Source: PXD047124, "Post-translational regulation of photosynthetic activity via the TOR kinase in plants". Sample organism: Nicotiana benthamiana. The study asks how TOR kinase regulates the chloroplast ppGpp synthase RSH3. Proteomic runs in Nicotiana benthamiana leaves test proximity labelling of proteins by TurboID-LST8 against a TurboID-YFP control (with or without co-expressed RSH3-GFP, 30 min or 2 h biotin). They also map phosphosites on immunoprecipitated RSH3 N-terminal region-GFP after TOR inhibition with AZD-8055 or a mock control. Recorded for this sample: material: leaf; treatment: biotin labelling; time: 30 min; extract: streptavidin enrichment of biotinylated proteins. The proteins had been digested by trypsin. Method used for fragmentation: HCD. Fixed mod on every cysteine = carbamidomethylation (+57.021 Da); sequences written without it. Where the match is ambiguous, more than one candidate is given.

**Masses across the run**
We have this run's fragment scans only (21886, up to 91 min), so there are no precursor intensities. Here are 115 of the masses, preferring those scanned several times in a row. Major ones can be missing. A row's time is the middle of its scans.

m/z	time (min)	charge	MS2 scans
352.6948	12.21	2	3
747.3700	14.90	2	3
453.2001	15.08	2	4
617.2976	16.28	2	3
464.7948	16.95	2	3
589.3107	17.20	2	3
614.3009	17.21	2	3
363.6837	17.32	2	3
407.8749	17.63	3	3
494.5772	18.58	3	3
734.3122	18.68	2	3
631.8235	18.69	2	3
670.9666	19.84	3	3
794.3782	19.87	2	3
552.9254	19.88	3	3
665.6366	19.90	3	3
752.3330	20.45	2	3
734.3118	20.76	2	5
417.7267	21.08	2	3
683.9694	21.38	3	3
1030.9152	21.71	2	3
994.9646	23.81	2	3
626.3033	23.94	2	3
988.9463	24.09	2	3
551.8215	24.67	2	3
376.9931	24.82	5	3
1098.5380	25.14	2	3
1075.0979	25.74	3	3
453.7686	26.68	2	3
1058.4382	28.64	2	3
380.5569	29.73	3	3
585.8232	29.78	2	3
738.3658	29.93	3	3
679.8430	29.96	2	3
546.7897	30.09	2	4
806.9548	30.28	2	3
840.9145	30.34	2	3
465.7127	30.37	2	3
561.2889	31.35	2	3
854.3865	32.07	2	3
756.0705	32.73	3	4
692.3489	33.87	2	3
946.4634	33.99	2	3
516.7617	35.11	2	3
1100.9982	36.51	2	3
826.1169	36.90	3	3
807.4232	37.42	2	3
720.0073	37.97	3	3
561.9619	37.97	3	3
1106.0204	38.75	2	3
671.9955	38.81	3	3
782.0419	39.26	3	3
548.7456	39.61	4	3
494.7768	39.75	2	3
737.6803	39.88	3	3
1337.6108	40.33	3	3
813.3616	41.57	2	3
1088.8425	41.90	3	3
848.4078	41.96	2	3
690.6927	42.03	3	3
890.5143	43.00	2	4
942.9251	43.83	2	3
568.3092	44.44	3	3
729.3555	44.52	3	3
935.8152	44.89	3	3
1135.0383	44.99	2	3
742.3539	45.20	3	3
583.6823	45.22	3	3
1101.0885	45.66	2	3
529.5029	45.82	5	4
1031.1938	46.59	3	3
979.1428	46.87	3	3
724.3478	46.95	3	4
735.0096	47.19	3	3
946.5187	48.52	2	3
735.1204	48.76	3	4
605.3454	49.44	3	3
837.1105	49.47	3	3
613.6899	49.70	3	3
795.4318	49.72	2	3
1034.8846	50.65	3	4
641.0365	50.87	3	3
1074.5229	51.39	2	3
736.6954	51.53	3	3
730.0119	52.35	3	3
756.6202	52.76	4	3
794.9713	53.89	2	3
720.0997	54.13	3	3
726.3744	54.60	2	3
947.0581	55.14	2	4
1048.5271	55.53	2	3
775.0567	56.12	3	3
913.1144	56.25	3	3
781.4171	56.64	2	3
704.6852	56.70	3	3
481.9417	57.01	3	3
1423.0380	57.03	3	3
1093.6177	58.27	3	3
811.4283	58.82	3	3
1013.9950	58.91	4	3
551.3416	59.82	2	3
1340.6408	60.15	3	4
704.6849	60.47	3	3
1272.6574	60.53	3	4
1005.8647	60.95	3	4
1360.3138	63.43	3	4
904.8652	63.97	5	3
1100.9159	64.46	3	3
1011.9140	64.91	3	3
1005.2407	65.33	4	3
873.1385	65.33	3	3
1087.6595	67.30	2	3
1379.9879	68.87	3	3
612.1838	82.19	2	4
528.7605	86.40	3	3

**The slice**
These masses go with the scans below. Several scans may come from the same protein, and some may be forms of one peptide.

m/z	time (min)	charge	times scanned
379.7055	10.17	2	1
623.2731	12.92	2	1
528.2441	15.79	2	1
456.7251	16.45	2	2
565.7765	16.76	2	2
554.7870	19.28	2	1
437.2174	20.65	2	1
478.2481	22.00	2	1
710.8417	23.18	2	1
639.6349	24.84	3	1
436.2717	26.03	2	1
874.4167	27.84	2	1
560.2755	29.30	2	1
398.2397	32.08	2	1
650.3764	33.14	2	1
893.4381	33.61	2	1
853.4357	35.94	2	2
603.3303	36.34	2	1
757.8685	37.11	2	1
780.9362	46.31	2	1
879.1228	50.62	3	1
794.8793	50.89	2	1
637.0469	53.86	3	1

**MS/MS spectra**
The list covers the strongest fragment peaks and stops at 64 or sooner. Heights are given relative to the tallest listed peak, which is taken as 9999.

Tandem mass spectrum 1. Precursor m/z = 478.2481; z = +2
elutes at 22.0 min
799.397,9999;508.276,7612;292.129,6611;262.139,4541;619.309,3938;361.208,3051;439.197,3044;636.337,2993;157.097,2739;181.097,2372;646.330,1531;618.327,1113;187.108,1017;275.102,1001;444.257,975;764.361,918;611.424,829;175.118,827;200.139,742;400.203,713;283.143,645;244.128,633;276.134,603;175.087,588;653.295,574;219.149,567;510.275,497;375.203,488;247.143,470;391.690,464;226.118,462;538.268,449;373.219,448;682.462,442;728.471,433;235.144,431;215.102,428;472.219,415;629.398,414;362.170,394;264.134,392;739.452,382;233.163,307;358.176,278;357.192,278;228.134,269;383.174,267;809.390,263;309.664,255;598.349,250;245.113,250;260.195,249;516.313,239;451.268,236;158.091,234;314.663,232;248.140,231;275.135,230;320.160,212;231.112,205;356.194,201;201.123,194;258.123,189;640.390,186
Fragment ions:
262.14: y2+
361.21: y3+
508.28: y4+
636.34: y5+
799.40: y6+
400.20: y6++
157.10: b2+
320.16: b3+
244.13: y2-H2O+
245.11: y2-NH3+
618.33: y5-H2O+
619.31: y5-NH3+
309.66: y5-H2O++
391.69: y6-NH3++
187.11: internal VD-CO
215.10: internal VD
219.15: internal FV-CO
247.14: internal FV
248.14: internal QF-CO
264.13: internal YQ-CO
276.13: internal QF
292.13: internal YQ
362.17: internal FVD
375.20: internal QFV
439.20: internal YQF
538.27: internal VYQF
ID: GVYQFVDK
Est. probability: 0.99

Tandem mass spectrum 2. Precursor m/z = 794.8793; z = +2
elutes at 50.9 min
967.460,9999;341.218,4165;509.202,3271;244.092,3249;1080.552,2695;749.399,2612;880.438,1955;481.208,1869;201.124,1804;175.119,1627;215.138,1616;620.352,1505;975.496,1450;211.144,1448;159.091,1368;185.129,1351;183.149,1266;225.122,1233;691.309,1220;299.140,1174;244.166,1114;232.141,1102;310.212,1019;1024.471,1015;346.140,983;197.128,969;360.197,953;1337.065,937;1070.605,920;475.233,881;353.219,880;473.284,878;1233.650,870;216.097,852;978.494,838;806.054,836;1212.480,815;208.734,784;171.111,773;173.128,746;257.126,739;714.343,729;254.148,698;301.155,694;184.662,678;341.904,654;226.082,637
Fragment ions:
175.12: y1+
232.14: y2+
360.20: y3+
473.28: y4+
620.35: y5+
749.40: y6+
880.44: y7+
967.46: y8+
1080.55: y9+
346.14: b3+
509.20: b4+
475.23: y8-H2O++
691.31: b6-H2O+
481.21: a4+
173.13: internal LS-CO
201.12: internal LS
ID: [Gln->pyro-Glu]-QAYYLSMEFLQGR
Est. probability: 0.99

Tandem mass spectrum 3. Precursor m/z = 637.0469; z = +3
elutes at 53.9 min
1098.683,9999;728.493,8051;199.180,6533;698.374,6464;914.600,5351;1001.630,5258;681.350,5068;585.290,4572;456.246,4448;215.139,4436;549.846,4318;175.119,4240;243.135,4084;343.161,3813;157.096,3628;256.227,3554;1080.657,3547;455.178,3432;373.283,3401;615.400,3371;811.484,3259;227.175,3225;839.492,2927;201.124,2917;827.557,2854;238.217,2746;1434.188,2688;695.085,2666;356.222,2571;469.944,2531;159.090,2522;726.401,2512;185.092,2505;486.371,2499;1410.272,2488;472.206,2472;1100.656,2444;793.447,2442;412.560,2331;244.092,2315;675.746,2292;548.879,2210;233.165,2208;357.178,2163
Fragment ions:
373.28: y3+
486.37: y4+
615.40: y5+
728.49: y6+
827.56: y7+
914.60: y8+
1001.63: y9+
1098.68: y10+
549.85: y10++
227.18: b2+
356.22: b3+
698.37: b6+
1080.66: y10-H2O+
681.35: b6-NH3+
793.45: b7-H2O+
199.18: a2+
157.10: internal PS-CO
185.09: internal PS
215.14: internal LE-CO
243.14: internal LE
244.09: internal EN
343.16: internal ENV
357.18: internal LEN
456.25: internal LENV
472.21: internal ENVE
ID: ILENVEIPSSVLELLIK
Est. probability: 0.99

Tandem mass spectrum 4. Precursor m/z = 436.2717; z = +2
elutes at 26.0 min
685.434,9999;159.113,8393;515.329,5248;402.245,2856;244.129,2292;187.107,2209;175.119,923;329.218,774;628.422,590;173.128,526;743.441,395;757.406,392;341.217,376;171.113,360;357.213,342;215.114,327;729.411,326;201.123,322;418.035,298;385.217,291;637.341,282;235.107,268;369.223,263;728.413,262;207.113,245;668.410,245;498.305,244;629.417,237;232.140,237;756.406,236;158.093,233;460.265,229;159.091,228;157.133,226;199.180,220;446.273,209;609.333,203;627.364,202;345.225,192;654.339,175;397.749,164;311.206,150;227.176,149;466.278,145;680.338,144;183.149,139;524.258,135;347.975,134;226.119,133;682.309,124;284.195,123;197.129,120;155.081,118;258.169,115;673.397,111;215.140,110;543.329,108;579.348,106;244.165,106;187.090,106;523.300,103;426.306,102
Fragment ions:
175.12: y1+
232.14: y2+
345.23: y3+
402.25: y4+
515.33: y5+
258.17: y5++
685.43: y7+
187.11: b2+
244.13: b3+
357.21: b4+
158.09: y1-NH3+
215.11: y2-NH3+
385.22: y4-NH3+
498.31: y5-NH3+
668.41: y7-NH3+
226.12: b3-H2O+
159.11: a2+
329.22: a4+
171.11: internal GI
199.18: internal II-CO
227.18: internal II
284.20: internal GII
341.22: internal GIIG
ID: SVGIIGLGR
Est. probability: 0.99
Likely also present: RVGFFSSGPPPR/3 at m/z 435.24, with y3+ 369.22, b4+ 460.27, y4+ 466.28, y5+ 523.30

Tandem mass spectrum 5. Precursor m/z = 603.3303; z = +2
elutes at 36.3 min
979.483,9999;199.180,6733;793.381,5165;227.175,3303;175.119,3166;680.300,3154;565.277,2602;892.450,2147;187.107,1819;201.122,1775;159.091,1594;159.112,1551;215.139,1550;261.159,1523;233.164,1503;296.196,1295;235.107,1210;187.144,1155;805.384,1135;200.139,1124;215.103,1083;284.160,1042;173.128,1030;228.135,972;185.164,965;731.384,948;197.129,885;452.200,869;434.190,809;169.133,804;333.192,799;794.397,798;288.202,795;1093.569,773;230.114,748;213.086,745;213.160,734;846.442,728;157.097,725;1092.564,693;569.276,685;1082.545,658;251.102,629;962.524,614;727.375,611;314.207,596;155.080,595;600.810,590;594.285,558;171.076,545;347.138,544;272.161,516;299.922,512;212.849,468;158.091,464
Fragment ions:
175.12: y1+
565.28: y4+
680.30: y5+
793.38: y6+
892.45: y7+
979.48: y8+
1092.56: y9+
227.18: b2+
314.21: b3+
158.09: y1-NH3+
296.20: b3-H2O+
199.18: a2+
159.11: internal SV-CO
173.13: internal LS-CO
185.16: internal VL-CO
187.11: internal SV
201.12: internal LS
213.16: internal VL
1093.57: y9+ isotope
ID: LLSVLDNFER
Est. probability: 0.99

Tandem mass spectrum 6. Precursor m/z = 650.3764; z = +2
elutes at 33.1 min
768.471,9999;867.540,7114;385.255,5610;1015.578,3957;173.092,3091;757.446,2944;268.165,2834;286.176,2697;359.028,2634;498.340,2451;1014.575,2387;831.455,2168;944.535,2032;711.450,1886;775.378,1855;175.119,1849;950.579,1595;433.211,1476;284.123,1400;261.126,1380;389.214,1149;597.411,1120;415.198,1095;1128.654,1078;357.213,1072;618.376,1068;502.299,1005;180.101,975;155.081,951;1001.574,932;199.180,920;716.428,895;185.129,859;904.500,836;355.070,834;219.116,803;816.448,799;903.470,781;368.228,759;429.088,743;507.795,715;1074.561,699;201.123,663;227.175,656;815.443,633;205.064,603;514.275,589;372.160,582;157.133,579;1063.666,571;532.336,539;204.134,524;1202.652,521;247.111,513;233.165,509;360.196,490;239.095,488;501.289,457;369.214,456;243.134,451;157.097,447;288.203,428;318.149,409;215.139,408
Fragment ions:
175.12: y1+
288.20: y2+
385.26: y3+
498.34: y4+
597.41: y5+
711.45: y6+
768.47: y7+
867.54: y8+
1014.58: y9+
507.80: y9++
173.09: b2+
286.18: b3+
433.21: b4+
368.23: y3-NH3+
950.58: y9-CH4SO+
1063.67: y10-CH4SO+
155.08: b2-H2O+
268.17: b3-H2O+
369.21: b4-CH4SO+
415.20: b4-H2O+
618.38: p-CH4SO++
157.10: internal VG
215.14: internal TL
219.12: internal M[Oxidation]V-CO
247.11: internal M[Oxidation]V
261.13: internal LM[Oxidation]
360.20: internal LM[Oxidation]V
ID: ATLM[Oxidation]VGNVLPLR
Est. probability: 0.99
Likely also present: TAIAIDTILNQK/2 at m/z 650.88, with b4+ 357.21, y3+ 389.21, y4+ 502.30, y6+ 716.43, y7+ 831.46, y8+ 944.54, y9+ 1015.58, y10+ 1128.65

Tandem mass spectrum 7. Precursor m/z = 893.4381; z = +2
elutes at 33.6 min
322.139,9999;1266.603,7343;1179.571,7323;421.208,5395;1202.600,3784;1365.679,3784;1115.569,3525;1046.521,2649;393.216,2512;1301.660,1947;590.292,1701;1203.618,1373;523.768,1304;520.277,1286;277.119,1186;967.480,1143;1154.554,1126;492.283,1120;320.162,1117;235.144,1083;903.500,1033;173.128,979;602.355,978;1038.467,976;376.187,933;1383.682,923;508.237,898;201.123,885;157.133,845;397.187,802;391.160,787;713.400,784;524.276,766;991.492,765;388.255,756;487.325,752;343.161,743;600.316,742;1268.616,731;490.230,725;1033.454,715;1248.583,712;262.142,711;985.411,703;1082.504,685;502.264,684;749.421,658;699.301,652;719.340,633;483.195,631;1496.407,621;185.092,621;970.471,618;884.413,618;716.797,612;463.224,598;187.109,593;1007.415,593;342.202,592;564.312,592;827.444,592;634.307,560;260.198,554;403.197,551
Fragment ions:
260.20: y2+
388.26: y3+
487.33: y4+
602.36: y5+
749.42: y6+
967.48: y8+
1082.50: y9+
1179.57: y10+
590.29: y10++
1266.60: y11+
1365.68: y12+
322.14: b3+
421.21: b4+
520.28: b5+
903.50: y8-CH4SO+
1115.57: y10-CH4SO+
1202.60: y11-CH4SO+
1248.58: y11-H2O+
403.20: b4-H2O+
502.26: b5-H2O+
393.22: a4+
492.28: a5+
185.09: internal SP
187.11: internal VS
320.16: internal GYV
343.16: internal DVQ
490.23: internal FDVQ
ID: TGYVVSPDAM[Oxidation]FDVQIK
Est. probability: 0.99

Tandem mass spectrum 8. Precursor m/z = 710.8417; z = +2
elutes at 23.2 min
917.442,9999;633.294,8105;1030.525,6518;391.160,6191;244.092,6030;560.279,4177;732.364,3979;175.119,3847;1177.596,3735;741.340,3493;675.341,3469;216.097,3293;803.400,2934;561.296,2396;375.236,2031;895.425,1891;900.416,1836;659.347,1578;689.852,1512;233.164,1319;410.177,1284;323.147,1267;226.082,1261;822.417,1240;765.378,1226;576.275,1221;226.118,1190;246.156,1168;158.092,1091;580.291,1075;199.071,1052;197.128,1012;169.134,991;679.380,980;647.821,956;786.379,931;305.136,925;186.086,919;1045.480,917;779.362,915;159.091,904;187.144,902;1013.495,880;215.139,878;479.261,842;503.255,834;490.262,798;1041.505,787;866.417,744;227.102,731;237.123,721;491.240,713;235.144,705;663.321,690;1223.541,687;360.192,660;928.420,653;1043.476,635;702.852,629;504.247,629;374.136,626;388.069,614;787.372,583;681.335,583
Fragment ions:
175.12: y1+
375.24: y3+
490.26: y4+
561.30: y5+
675.34: y6+
803.40: y7+
917.44: y8+
1030.53: y9+
1177.60: y10+
244.09: b2+
391.16: b3+
504.25: b4+
158.09: y1-NH3+
786.38: y7-NH3+
900.42: y8-NH3+
1013.50: y9-NH3+
580.29: y10-H2O++
226.08: b2-H2O+
374.14: b3-NH3+
216.10: a2+
186.09: internal NA
ID: NEFLNQNADSIR
Est. probability: 0.99

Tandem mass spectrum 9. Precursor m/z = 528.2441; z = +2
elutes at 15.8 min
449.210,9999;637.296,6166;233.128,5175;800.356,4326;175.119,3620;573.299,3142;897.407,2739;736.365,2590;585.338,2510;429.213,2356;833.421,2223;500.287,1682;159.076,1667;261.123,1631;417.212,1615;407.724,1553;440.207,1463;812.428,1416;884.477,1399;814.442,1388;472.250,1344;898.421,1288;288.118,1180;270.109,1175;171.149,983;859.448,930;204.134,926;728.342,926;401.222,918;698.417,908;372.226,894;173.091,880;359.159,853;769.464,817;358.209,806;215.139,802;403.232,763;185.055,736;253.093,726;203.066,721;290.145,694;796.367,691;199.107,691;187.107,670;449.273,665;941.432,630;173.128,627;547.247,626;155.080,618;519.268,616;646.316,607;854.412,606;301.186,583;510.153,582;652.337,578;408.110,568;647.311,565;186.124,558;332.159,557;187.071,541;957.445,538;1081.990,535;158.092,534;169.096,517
Fragment ions:
175.12: y1+
290.15: y2+
403.23: y3+
637.30: y5+
800.36: y6+
897.41: y7+
449.21: y7++
159.08: b2+
158.09: y1-NH3+
573.30: y5-CH4SO+
736.37: y6-CH4SO+
417.21: y7-CH4SO++
440.21: y7-H2O++
332.16: internal APY
ID: SAPYSM[Oxidation]IDR
Est. probability: 0.99

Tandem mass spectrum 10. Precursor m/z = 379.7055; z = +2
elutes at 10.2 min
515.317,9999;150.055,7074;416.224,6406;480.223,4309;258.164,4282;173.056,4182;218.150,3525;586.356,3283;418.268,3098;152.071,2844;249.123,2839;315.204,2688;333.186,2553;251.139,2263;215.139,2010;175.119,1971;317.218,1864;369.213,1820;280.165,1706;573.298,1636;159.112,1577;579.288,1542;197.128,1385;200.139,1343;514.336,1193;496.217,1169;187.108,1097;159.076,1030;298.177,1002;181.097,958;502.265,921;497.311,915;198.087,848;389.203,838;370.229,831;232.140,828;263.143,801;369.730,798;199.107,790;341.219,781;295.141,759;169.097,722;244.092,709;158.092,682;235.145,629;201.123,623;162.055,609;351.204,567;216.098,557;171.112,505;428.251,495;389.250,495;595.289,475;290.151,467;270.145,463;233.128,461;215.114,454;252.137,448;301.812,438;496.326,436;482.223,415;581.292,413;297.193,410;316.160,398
Fragment ions:
218.15: y2+
317.22: y3+
418.27: y4+
515.32: y5+
258.16: y5++
586.36: y6+
173.06: b2+
244.09: b3+
200.14: y2-H2O+
201.12: y2-NH3+
497.31: y5-H2O+
216.10: a3+
252.14: internal APT-H2O
270.15: internal APT
280.17: internal PTV-H2O
298.18: internal PTV
369.21: internal APTV
ID: GDAPTVAK
Est. probability: 0.99

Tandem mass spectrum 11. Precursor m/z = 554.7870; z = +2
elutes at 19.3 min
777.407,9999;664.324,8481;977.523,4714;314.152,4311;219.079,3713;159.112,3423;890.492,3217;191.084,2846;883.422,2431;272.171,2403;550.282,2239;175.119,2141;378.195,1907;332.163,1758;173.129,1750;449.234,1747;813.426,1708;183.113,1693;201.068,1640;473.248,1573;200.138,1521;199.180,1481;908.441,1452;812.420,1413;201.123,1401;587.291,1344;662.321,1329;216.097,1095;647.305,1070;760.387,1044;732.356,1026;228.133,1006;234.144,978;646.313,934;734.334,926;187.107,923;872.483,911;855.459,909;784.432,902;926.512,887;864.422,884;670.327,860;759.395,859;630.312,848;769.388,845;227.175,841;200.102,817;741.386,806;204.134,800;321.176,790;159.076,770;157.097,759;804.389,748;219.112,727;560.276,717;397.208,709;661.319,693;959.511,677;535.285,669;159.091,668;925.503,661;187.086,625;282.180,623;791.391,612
Fragment ions:
234.14: y2+
321.18: y3+
378.20: y4+
449.23: y5+
550.28: y6+
664.32: y7+
777.41: y8+
890.49: y9+
977.52: y10+
219.08: b2+
332.16: b3+
646.31: y7-H2O+
759.40: y8-H2O+
760.39: y8-NH3+
872.48: y9-H2O+
959.51: y10-H2O+
201.07: b2-H2O+
314.15: b3-H2O+
191.08: a2+
173.13: internal SI-CO
183.11: internal SI-H2O
199.18: internal IL-CO
200.14: internal LN-CO
201.12: internal SI
216.10: internal NT
227.18: internal IL
228.13: internal LN
ID: MSILNTAGSSK
Est. probability: 0.99

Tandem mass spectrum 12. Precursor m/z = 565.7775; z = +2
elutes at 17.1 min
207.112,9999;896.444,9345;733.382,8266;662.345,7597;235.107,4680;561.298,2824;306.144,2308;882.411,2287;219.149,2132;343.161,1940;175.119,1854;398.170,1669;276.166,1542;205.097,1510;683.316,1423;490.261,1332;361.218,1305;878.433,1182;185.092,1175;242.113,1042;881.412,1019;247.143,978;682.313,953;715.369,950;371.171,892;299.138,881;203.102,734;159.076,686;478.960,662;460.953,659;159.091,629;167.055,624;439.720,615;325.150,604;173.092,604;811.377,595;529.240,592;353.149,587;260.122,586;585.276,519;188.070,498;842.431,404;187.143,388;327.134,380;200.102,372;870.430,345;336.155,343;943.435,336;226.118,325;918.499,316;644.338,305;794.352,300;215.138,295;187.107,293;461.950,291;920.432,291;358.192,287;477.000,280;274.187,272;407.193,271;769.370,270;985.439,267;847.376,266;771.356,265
Fragment ions:
175.12: y1+
274.19: y2+
361.22: y3+
490.26: y4+
561.30: y5+
662.35: y6+
733.38: y7+
896.44: y8+
235.11: b2+
398.17: b3+
644.34: y6-H2O+
715.37: y7-H2O+
358.19: y7-H2O++
878.43: y8-H2O+
439.72: y8-H2O++
207.11: a2+
173.09: internal AT
187.11: internal SV
299.14: internal YY-CO
327.13: internal YY
336.16: internal YAT
407.19: internal YATA
ID: AYYATAESVR
Est. probability: 0.99

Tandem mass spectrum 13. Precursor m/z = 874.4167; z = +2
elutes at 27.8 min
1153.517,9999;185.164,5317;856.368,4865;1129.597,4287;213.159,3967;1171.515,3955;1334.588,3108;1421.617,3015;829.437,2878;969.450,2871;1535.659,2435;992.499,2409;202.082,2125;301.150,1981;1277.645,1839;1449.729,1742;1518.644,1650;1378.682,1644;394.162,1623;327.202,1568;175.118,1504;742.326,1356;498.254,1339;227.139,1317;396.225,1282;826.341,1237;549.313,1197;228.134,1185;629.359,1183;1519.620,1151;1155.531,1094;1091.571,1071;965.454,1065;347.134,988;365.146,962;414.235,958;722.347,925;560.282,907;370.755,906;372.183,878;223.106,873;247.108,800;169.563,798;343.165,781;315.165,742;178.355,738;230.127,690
Fragment ions:
498.25: y4+
742.33: y6+
856.37: y7+
969.45: y8+
1171.52: y9+
1334.59: y10+
1421.62: y11+
1535.66: y12+
213.16: b2+
327.20: b3+
414.24: b4+
1153.52: y9-H2O+
1518.64: y12-NH3+
396.23: b4-H2O+
185.16: a2+
202.08: internal NS
228.13: internal LN
315.17: internal LNS
347.13: internal NSY-H2O
365.15: internal NSY
ID: VLNSYW[Oxidation]INEDSTYK
Est. probability: 0.75

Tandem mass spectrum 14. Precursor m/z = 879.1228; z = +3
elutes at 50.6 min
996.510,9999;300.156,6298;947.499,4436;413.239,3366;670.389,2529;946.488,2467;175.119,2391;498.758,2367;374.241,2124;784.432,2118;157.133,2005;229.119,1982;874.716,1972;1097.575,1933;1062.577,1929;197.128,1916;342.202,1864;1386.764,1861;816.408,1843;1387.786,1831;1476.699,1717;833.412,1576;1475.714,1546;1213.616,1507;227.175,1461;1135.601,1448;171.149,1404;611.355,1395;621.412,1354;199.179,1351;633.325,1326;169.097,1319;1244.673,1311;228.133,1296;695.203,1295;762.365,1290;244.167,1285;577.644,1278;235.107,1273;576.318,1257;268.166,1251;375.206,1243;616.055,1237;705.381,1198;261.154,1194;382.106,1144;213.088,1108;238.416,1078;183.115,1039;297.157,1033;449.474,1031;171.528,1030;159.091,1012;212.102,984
Fragment ions:
261.15: y3+
374.24: y4+
670.39: y7+
784.43: y8+
996.51: y10+
498.76: y10++
1475.71: y15+
300.16: b3+
413.24: b4+
946.49: b9+
157.13: a2+
228.13: internal LGG
297.16: internal PAQ
342.20: internal IDL
947.50: b9+ isotope
ID: AIDLLYDAALVSSGFTPDNPAQLGGK selected as M+2
Est. probability: 0.90

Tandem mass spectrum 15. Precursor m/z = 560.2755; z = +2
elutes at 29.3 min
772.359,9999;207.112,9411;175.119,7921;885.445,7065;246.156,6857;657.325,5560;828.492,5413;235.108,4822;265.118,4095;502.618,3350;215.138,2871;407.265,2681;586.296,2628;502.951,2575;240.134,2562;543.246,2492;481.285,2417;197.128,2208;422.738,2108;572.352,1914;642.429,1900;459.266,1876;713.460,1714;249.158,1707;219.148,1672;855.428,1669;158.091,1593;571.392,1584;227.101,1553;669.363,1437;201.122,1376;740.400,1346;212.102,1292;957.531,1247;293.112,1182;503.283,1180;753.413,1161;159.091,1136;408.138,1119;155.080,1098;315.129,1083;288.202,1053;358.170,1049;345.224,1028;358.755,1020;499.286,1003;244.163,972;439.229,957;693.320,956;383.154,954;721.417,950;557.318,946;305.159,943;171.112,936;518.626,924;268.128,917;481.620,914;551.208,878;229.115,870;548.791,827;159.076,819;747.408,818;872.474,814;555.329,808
Fragment ions:
175.12: y1+
439.23: y3+
586.30: y4+
772.36: y6+
885.45: y7+
235.11: b2+
158.09: y1-NH3+
207.11: a2+
ID: AYIDAFYTR
Est. probability: 0.99

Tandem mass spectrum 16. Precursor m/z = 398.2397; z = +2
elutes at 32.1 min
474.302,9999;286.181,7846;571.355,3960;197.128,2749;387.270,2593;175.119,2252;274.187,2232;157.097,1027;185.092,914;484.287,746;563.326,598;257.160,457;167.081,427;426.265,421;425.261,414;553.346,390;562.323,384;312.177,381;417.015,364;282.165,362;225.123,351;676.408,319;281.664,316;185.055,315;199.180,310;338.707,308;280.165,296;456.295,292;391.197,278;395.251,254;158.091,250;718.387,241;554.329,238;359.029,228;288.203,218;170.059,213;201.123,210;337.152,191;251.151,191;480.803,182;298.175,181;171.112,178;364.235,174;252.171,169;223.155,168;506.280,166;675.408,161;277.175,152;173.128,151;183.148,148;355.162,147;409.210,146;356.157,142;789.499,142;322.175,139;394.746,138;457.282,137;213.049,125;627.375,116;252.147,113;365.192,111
Fragment ions:
175.12: y1+
274.19: y2+
387.27: y3+
474.30: y4+
571.36: y5+
286.18: y5++
225.12: b2+
322.18: b3+
409.21: b4+
158.09: y1-NH3+
257.16: y2-NH3+
456.30: y4-H2O+
553.35: y5-H2O+
554.33: y5-NH3+
277.18: y5-H2O++
391.20: b4-H2O+
197.13: a2+
157.10: internal PS-CO
167.08: internal PS-H2O
173.13: internal SI-CO
185.09: internal PS
201.12: internal SI
280.17: internal LPS-H2O
298.18: internal LPS
ID: [Gln->pyro-Glu]-QLPSIVR
Est. probability: 0.99

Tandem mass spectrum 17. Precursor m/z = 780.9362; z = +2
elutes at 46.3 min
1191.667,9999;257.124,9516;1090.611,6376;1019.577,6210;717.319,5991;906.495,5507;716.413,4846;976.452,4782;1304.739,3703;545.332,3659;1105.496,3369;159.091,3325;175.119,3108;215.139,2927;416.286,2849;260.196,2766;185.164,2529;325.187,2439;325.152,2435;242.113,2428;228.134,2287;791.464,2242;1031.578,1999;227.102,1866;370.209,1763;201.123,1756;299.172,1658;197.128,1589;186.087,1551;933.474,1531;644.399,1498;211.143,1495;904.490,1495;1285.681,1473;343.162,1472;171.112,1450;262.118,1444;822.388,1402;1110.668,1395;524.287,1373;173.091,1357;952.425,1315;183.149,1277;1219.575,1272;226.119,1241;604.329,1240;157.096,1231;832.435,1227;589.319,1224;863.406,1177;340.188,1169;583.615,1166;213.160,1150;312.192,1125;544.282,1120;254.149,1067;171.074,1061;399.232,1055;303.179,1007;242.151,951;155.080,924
Fragment ions:
260.20: y2+
416.29: y4+
545.33: y5+
644.40: y6+
791.46: y7+
906.50: y8+
1019.58: y9+
1090.61: y10+
1191.67: y11+
1304.74: y12+
257.12: b3+
370.21: b4+
524.29: b6-H2O+
299.17: internal GQL
ID: AGQLTALDFVEGVIK
Est. probability: 0.99

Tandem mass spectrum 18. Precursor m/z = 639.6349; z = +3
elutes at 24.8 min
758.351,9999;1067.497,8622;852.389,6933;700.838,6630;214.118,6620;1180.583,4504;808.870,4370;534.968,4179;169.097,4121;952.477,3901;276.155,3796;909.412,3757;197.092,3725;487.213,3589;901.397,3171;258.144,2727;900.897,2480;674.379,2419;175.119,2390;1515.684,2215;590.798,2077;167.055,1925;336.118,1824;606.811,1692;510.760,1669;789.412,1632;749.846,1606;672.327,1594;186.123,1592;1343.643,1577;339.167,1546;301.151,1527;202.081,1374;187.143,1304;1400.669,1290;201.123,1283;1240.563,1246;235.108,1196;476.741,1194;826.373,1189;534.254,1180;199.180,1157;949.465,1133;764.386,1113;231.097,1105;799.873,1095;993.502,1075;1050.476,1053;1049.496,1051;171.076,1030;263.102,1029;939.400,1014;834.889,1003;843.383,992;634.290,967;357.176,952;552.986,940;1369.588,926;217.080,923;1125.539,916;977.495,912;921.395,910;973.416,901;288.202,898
Fragment ions:
276.16: y2+
674.38: y5+
789.41: y6+
952.48: y7+
476.74: y7++
1067.50: y8+
534.25: y8++
1180.58: y9+
590.80: y9++
1343.64: y10+
672.33: y10++
1400.67: y11+
700.84: y11++
1515.68: y12+
758.35: y12++
808.87: y13++
852.39: y14++
909.41: y15++
214.12: b2+
301.15: b3+
258.14: y2-H2O+
1049.50: y8-H2O+
1050.48: y8-NH3+
749.85: y12-NH3++
799.87: y13-H2O++
843.38: y14-H2O++
900.90: y15-NH3++
197.09: b2-NH3+
186.12: a2+
202.08: internal NS
217.08: internal TN[Deamidated]
336.12: internal N[Deamidated]GY
901.40: y15-NH3++ isotope
ID: VNSTN[Deamidated]GYIDYDRLEEK
Est. probability: 0.99

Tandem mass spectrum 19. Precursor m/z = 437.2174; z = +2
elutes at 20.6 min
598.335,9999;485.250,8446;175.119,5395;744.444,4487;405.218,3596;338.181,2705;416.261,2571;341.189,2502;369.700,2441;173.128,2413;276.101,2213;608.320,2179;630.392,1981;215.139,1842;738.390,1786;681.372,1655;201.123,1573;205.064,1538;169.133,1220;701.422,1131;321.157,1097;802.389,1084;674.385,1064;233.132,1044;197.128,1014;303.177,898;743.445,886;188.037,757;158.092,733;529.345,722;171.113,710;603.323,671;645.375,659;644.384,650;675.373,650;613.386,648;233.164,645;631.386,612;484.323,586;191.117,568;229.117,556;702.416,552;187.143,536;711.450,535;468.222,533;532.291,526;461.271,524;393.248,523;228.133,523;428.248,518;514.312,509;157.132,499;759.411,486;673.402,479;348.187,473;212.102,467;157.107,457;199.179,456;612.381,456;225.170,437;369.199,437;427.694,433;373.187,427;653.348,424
Fragment ions:
175.12: y1+
338.18: y2+
485.25: y3+
598.34: y4+
373.19: y5++
802.39: y6+
276.10: b3+
157.11: y1-H2O+
158.09: y1-NH3+
321.16: y2-NH3+
468.22: y3-NH3+
681.37: y5-CH4SO+
341.19: y5-CH4SO++
738.39: y6-CH4SO+
212.10: b3-CH4SO+
405.22: p-CH4SO++
ID: AGM[Oxidation]IFYR
Est. probability: 0.99

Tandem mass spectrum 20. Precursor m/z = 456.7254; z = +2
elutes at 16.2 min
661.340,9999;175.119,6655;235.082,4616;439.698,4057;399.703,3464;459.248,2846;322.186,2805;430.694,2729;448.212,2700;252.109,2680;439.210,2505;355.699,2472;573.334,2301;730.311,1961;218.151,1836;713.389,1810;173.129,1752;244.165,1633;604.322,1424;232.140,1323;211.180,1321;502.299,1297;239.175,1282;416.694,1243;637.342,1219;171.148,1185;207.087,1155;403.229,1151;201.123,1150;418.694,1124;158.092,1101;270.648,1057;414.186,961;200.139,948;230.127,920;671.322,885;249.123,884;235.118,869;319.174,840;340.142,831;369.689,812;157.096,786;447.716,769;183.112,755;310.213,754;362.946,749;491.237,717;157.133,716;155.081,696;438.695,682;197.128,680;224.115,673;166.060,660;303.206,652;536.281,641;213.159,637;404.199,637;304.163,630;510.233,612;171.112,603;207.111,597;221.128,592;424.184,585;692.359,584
Fragment ions:
175.12: y1+
448.21: y4+
604.32: y5+
661.34: y6+
399.70: y7++
252.11: b2+
158.09: y1-NH3+
235.08: b2-NH3+
224.12: a2+
447.72: p-H2O++
ID: NHGRASDR
Est. probability: 0.95

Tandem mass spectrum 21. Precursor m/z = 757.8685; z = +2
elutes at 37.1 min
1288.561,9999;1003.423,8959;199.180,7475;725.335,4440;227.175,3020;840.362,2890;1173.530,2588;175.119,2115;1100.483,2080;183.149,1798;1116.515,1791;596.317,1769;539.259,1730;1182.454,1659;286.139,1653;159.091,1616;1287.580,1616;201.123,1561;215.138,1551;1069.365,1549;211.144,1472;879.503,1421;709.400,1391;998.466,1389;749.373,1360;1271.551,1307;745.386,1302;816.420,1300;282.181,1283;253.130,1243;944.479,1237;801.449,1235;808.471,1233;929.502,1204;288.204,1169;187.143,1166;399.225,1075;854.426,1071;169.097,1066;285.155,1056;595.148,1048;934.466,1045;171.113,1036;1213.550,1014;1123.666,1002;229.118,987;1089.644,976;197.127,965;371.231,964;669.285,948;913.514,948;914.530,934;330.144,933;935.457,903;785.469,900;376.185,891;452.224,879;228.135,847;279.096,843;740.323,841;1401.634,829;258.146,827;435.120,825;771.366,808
Fragment ions:
175.12: y1+
452.22: y3+
539.26: y4+
725.34: y5+
840.36: y6+
1003.42: y7+
1116.52: y8+
1173.53: y9+
1288.56: y10+
1401.63: y11+
227.18: b2+
399.23: b4+
199.18: a2+
371.23: a4+
171.11: internal GI
201.12: internal IN[Deamidated]-CO
229.12: internal IN[Deamidated]
279.10: internal YD
286.14: internal IN[Deamidated]G
159.09: imm(W)
ID: IIN[Deamidated]GIYDWSYNR
Est. probability: 0.99

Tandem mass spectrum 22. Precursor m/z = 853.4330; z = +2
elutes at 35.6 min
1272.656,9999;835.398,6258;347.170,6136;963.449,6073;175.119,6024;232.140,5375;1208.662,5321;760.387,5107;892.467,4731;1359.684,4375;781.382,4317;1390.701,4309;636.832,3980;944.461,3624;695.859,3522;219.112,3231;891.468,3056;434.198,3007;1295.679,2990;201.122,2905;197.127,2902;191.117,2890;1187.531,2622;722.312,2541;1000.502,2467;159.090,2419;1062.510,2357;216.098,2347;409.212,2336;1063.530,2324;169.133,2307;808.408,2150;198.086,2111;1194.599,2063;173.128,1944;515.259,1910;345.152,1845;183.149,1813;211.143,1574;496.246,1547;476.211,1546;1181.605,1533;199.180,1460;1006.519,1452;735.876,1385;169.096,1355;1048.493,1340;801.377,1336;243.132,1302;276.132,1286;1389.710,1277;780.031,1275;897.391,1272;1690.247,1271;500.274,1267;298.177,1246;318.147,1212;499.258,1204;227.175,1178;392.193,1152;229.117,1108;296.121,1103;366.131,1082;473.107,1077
Fragment ions:
175.12: y1+
232.14: y2+
476.21: y4+
722.31: y6+
835.40: y7+
963.45: y8+
1062.51: y9+
1272.66: y11+
636.83: y11++
219.11: b2+
347.17: b3+
434.20: b4+
1359.68: b12+
1208.66: y11-CH4SO+
735.88: y13-NH3++
191.12: a2+
298.18: internal SPL
ID: AFQSPLVQLM[Oxidation]VEN[Deamidated]GR
Est. probability: 0.95

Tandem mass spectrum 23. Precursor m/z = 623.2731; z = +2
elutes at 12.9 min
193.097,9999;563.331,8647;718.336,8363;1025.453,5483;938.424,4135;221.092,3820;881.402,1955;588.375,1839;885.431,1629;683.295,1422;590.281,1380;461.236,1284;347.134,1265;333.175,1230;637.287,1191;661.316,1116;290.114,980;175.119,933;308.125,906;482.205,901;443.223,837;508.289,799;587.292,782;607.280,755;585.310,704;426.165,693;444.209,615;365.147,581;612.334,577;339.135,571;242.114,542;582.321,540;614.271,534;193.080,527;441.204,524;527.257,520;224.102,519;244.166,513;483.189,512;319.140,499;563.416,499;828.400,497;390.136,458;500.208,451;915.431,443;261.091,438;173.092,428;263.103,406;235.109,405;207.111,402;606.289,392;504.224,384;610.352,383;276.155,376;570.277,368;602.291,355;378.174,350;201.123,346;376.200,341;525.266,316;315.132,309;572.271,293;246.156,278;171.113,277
Fragment ions:
276.16: y2+
333.18: y3+
461.24: y4+
590.28: y5+
661.32: y6+
718.34: y7+
881.40: y8+
441.20: y8++
938.42: y9+
1025.45: y10+
221.09: b2+
308.13: b3+
365.15: b4+
443.22: y4-H2O+
444.21: y4-NH3+
572.27: y5-H2O+
504.22: y10-H2O++
290.11: b3-H2O+
347.13: b4-H2O+
193.10: a2+
614.27: p-H2O++
315.13: internal EQG
ID: GYSGYGAEQGEK
Est. probability: 0.99

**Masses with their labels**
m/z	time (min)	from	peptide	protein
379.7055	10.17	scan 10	GDAPTVAK	Superoxide dismutase (A0A1U7XGG2)
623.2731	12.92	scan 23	GYSGYGAEQGEK	LL-diaminopimelate aminotransferase, chloroplastic (A0A1U7YA11)
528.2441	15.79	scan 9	SAPYSM[Oxidation]IDR	UDP-sulfoquinovose synthase, chloroplastic (A0A1U7YLA1)
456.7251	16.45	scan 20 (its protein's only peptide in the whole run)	NHGRASDR	FHA domain-containing protein DDL isoform X1 (A0A1U7YA21) (rests on one peptide)
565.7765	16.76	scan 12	AYYATAESVR	Alpha-1,4 glucan phosphorylase (A0A1U7WS86)
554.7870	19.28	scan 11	MSILNTAGSSK	Alpha-1,4 glucan phosphorylase (A0A1U7WS86)
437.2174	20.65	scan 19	AGM[Oxidation]IFYR	Serine hydroxymethyltransferase (A0A1S4ARC4)
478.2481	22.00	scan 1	GVYQFVDK	PSBR
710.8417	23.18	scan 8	NEFLNQNADSIR	Glyoxylate/hydroxypyruvate/pyruvate reductase 2KGR-like (A0A1S4C5C0)
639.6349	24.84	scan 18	VNSTN[Deamidated]GYIDYDRLEEK	Serine hydroxymethyltransferase (A0A1S4ARC4)
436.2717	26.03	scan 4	SVGIIGLGR	Glyoxylate/hydroxypyruvate/pyruvate reductase 2KGR-like (A0A1S4C5C0)
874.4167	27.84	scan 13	VLNSYW[Oxidation]INEDSTYK (uncertain)	Ribosomal protein L15 (A0A1U7W312), if the peptide is right
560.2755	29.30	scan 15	AYIDAFYTR	ndhF
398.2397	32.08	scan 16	[Gln->pyro-Glu]-QLPSIVR	Ribosomal protein L15 (A0A1U7W312)
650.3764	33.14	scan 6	ATLM[Oxidation]VGNVLPLR	a variant or close relative of 60S ribosomal protein L8-like (A0A1U7XAY0)
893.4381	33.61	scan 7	TGYVVSPDAM[Oxidation]FDVQIK	Alpha-1,4 glucan phosphorylase (A0A1U7WS86)
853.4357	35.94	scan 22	AFQSPLVQLM[Oxidation]VEN[Deamidated]GR	Peroxisomal fatty acid beta-oxidation multifunctional protein AIM1-like (A0A1U7XCC7)
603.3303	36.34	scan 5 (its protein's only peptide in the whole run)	LLSVLDNFER	GrpE protein homolog (A0A1U7V874) (rests on one peptide)
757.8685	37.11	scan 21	IIN[Deamidated]GIYDWSYNR	ndhF
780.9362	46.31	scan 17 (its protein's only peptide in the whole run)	AGQLTALDFVEGVIK	phosphoethanolamine N-methyltransferase (A0A1U7X5R2) (rests on one peptide)
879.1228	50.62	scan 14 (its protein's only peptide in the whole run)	AIDLLYDAALVSSGFTPDNPAQLGGK selected as M+2	Heat shock protein 83 (A0A1U7YJI2) (rests on one peptide)
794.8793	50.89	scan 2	[Gln->pyro-Glu]-QAYYLSMEFLQGR	Alpha-1,4 glucan phosphorylase (A0A1U7WS86)
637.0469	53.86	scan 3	ILENVEIPSSVLELLIK	Alpha-1,4 glucan phosphorylase (A0A1U7WS86)

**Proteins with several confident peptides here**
- Scans 2, 3, 7, 11 and 12: 5 peptides of Alpha-1,4 glucan phosphorylase (LOC104227105, A0A1U7WS86, Nicotiana sylvestris). These scans cover residues 109-118, 139-151, 490-506, 697-712 and 949-959 of its 982 residues.
- Scans 4 and 8: 2 peptides of Glyoxylate/hydroxypyruvate/pyruvate reductase 2KGR-like (LOC107815351, A0A1S4C5C0, Nicotiana tabacum). These scans cover residues 36-47 and 146-154 of its 313 residues.
- Scans 15 and 21: 2 peptides of NAD(P)H-quinone oxidoreductase subunit 5, chloroplastic (ndhF, Q3C1N9, Nicotiana sylvestris). These scans cover residues 648-668 of its 740 residues.
- Scans 18 and 19: 2 peptides of Serine hydroxymethyltransferase (LOC107800464, A0A1S4ARC4, Nicotiana tabacum). These scans cover residues 161-176 and 251-257 of its 471 residues.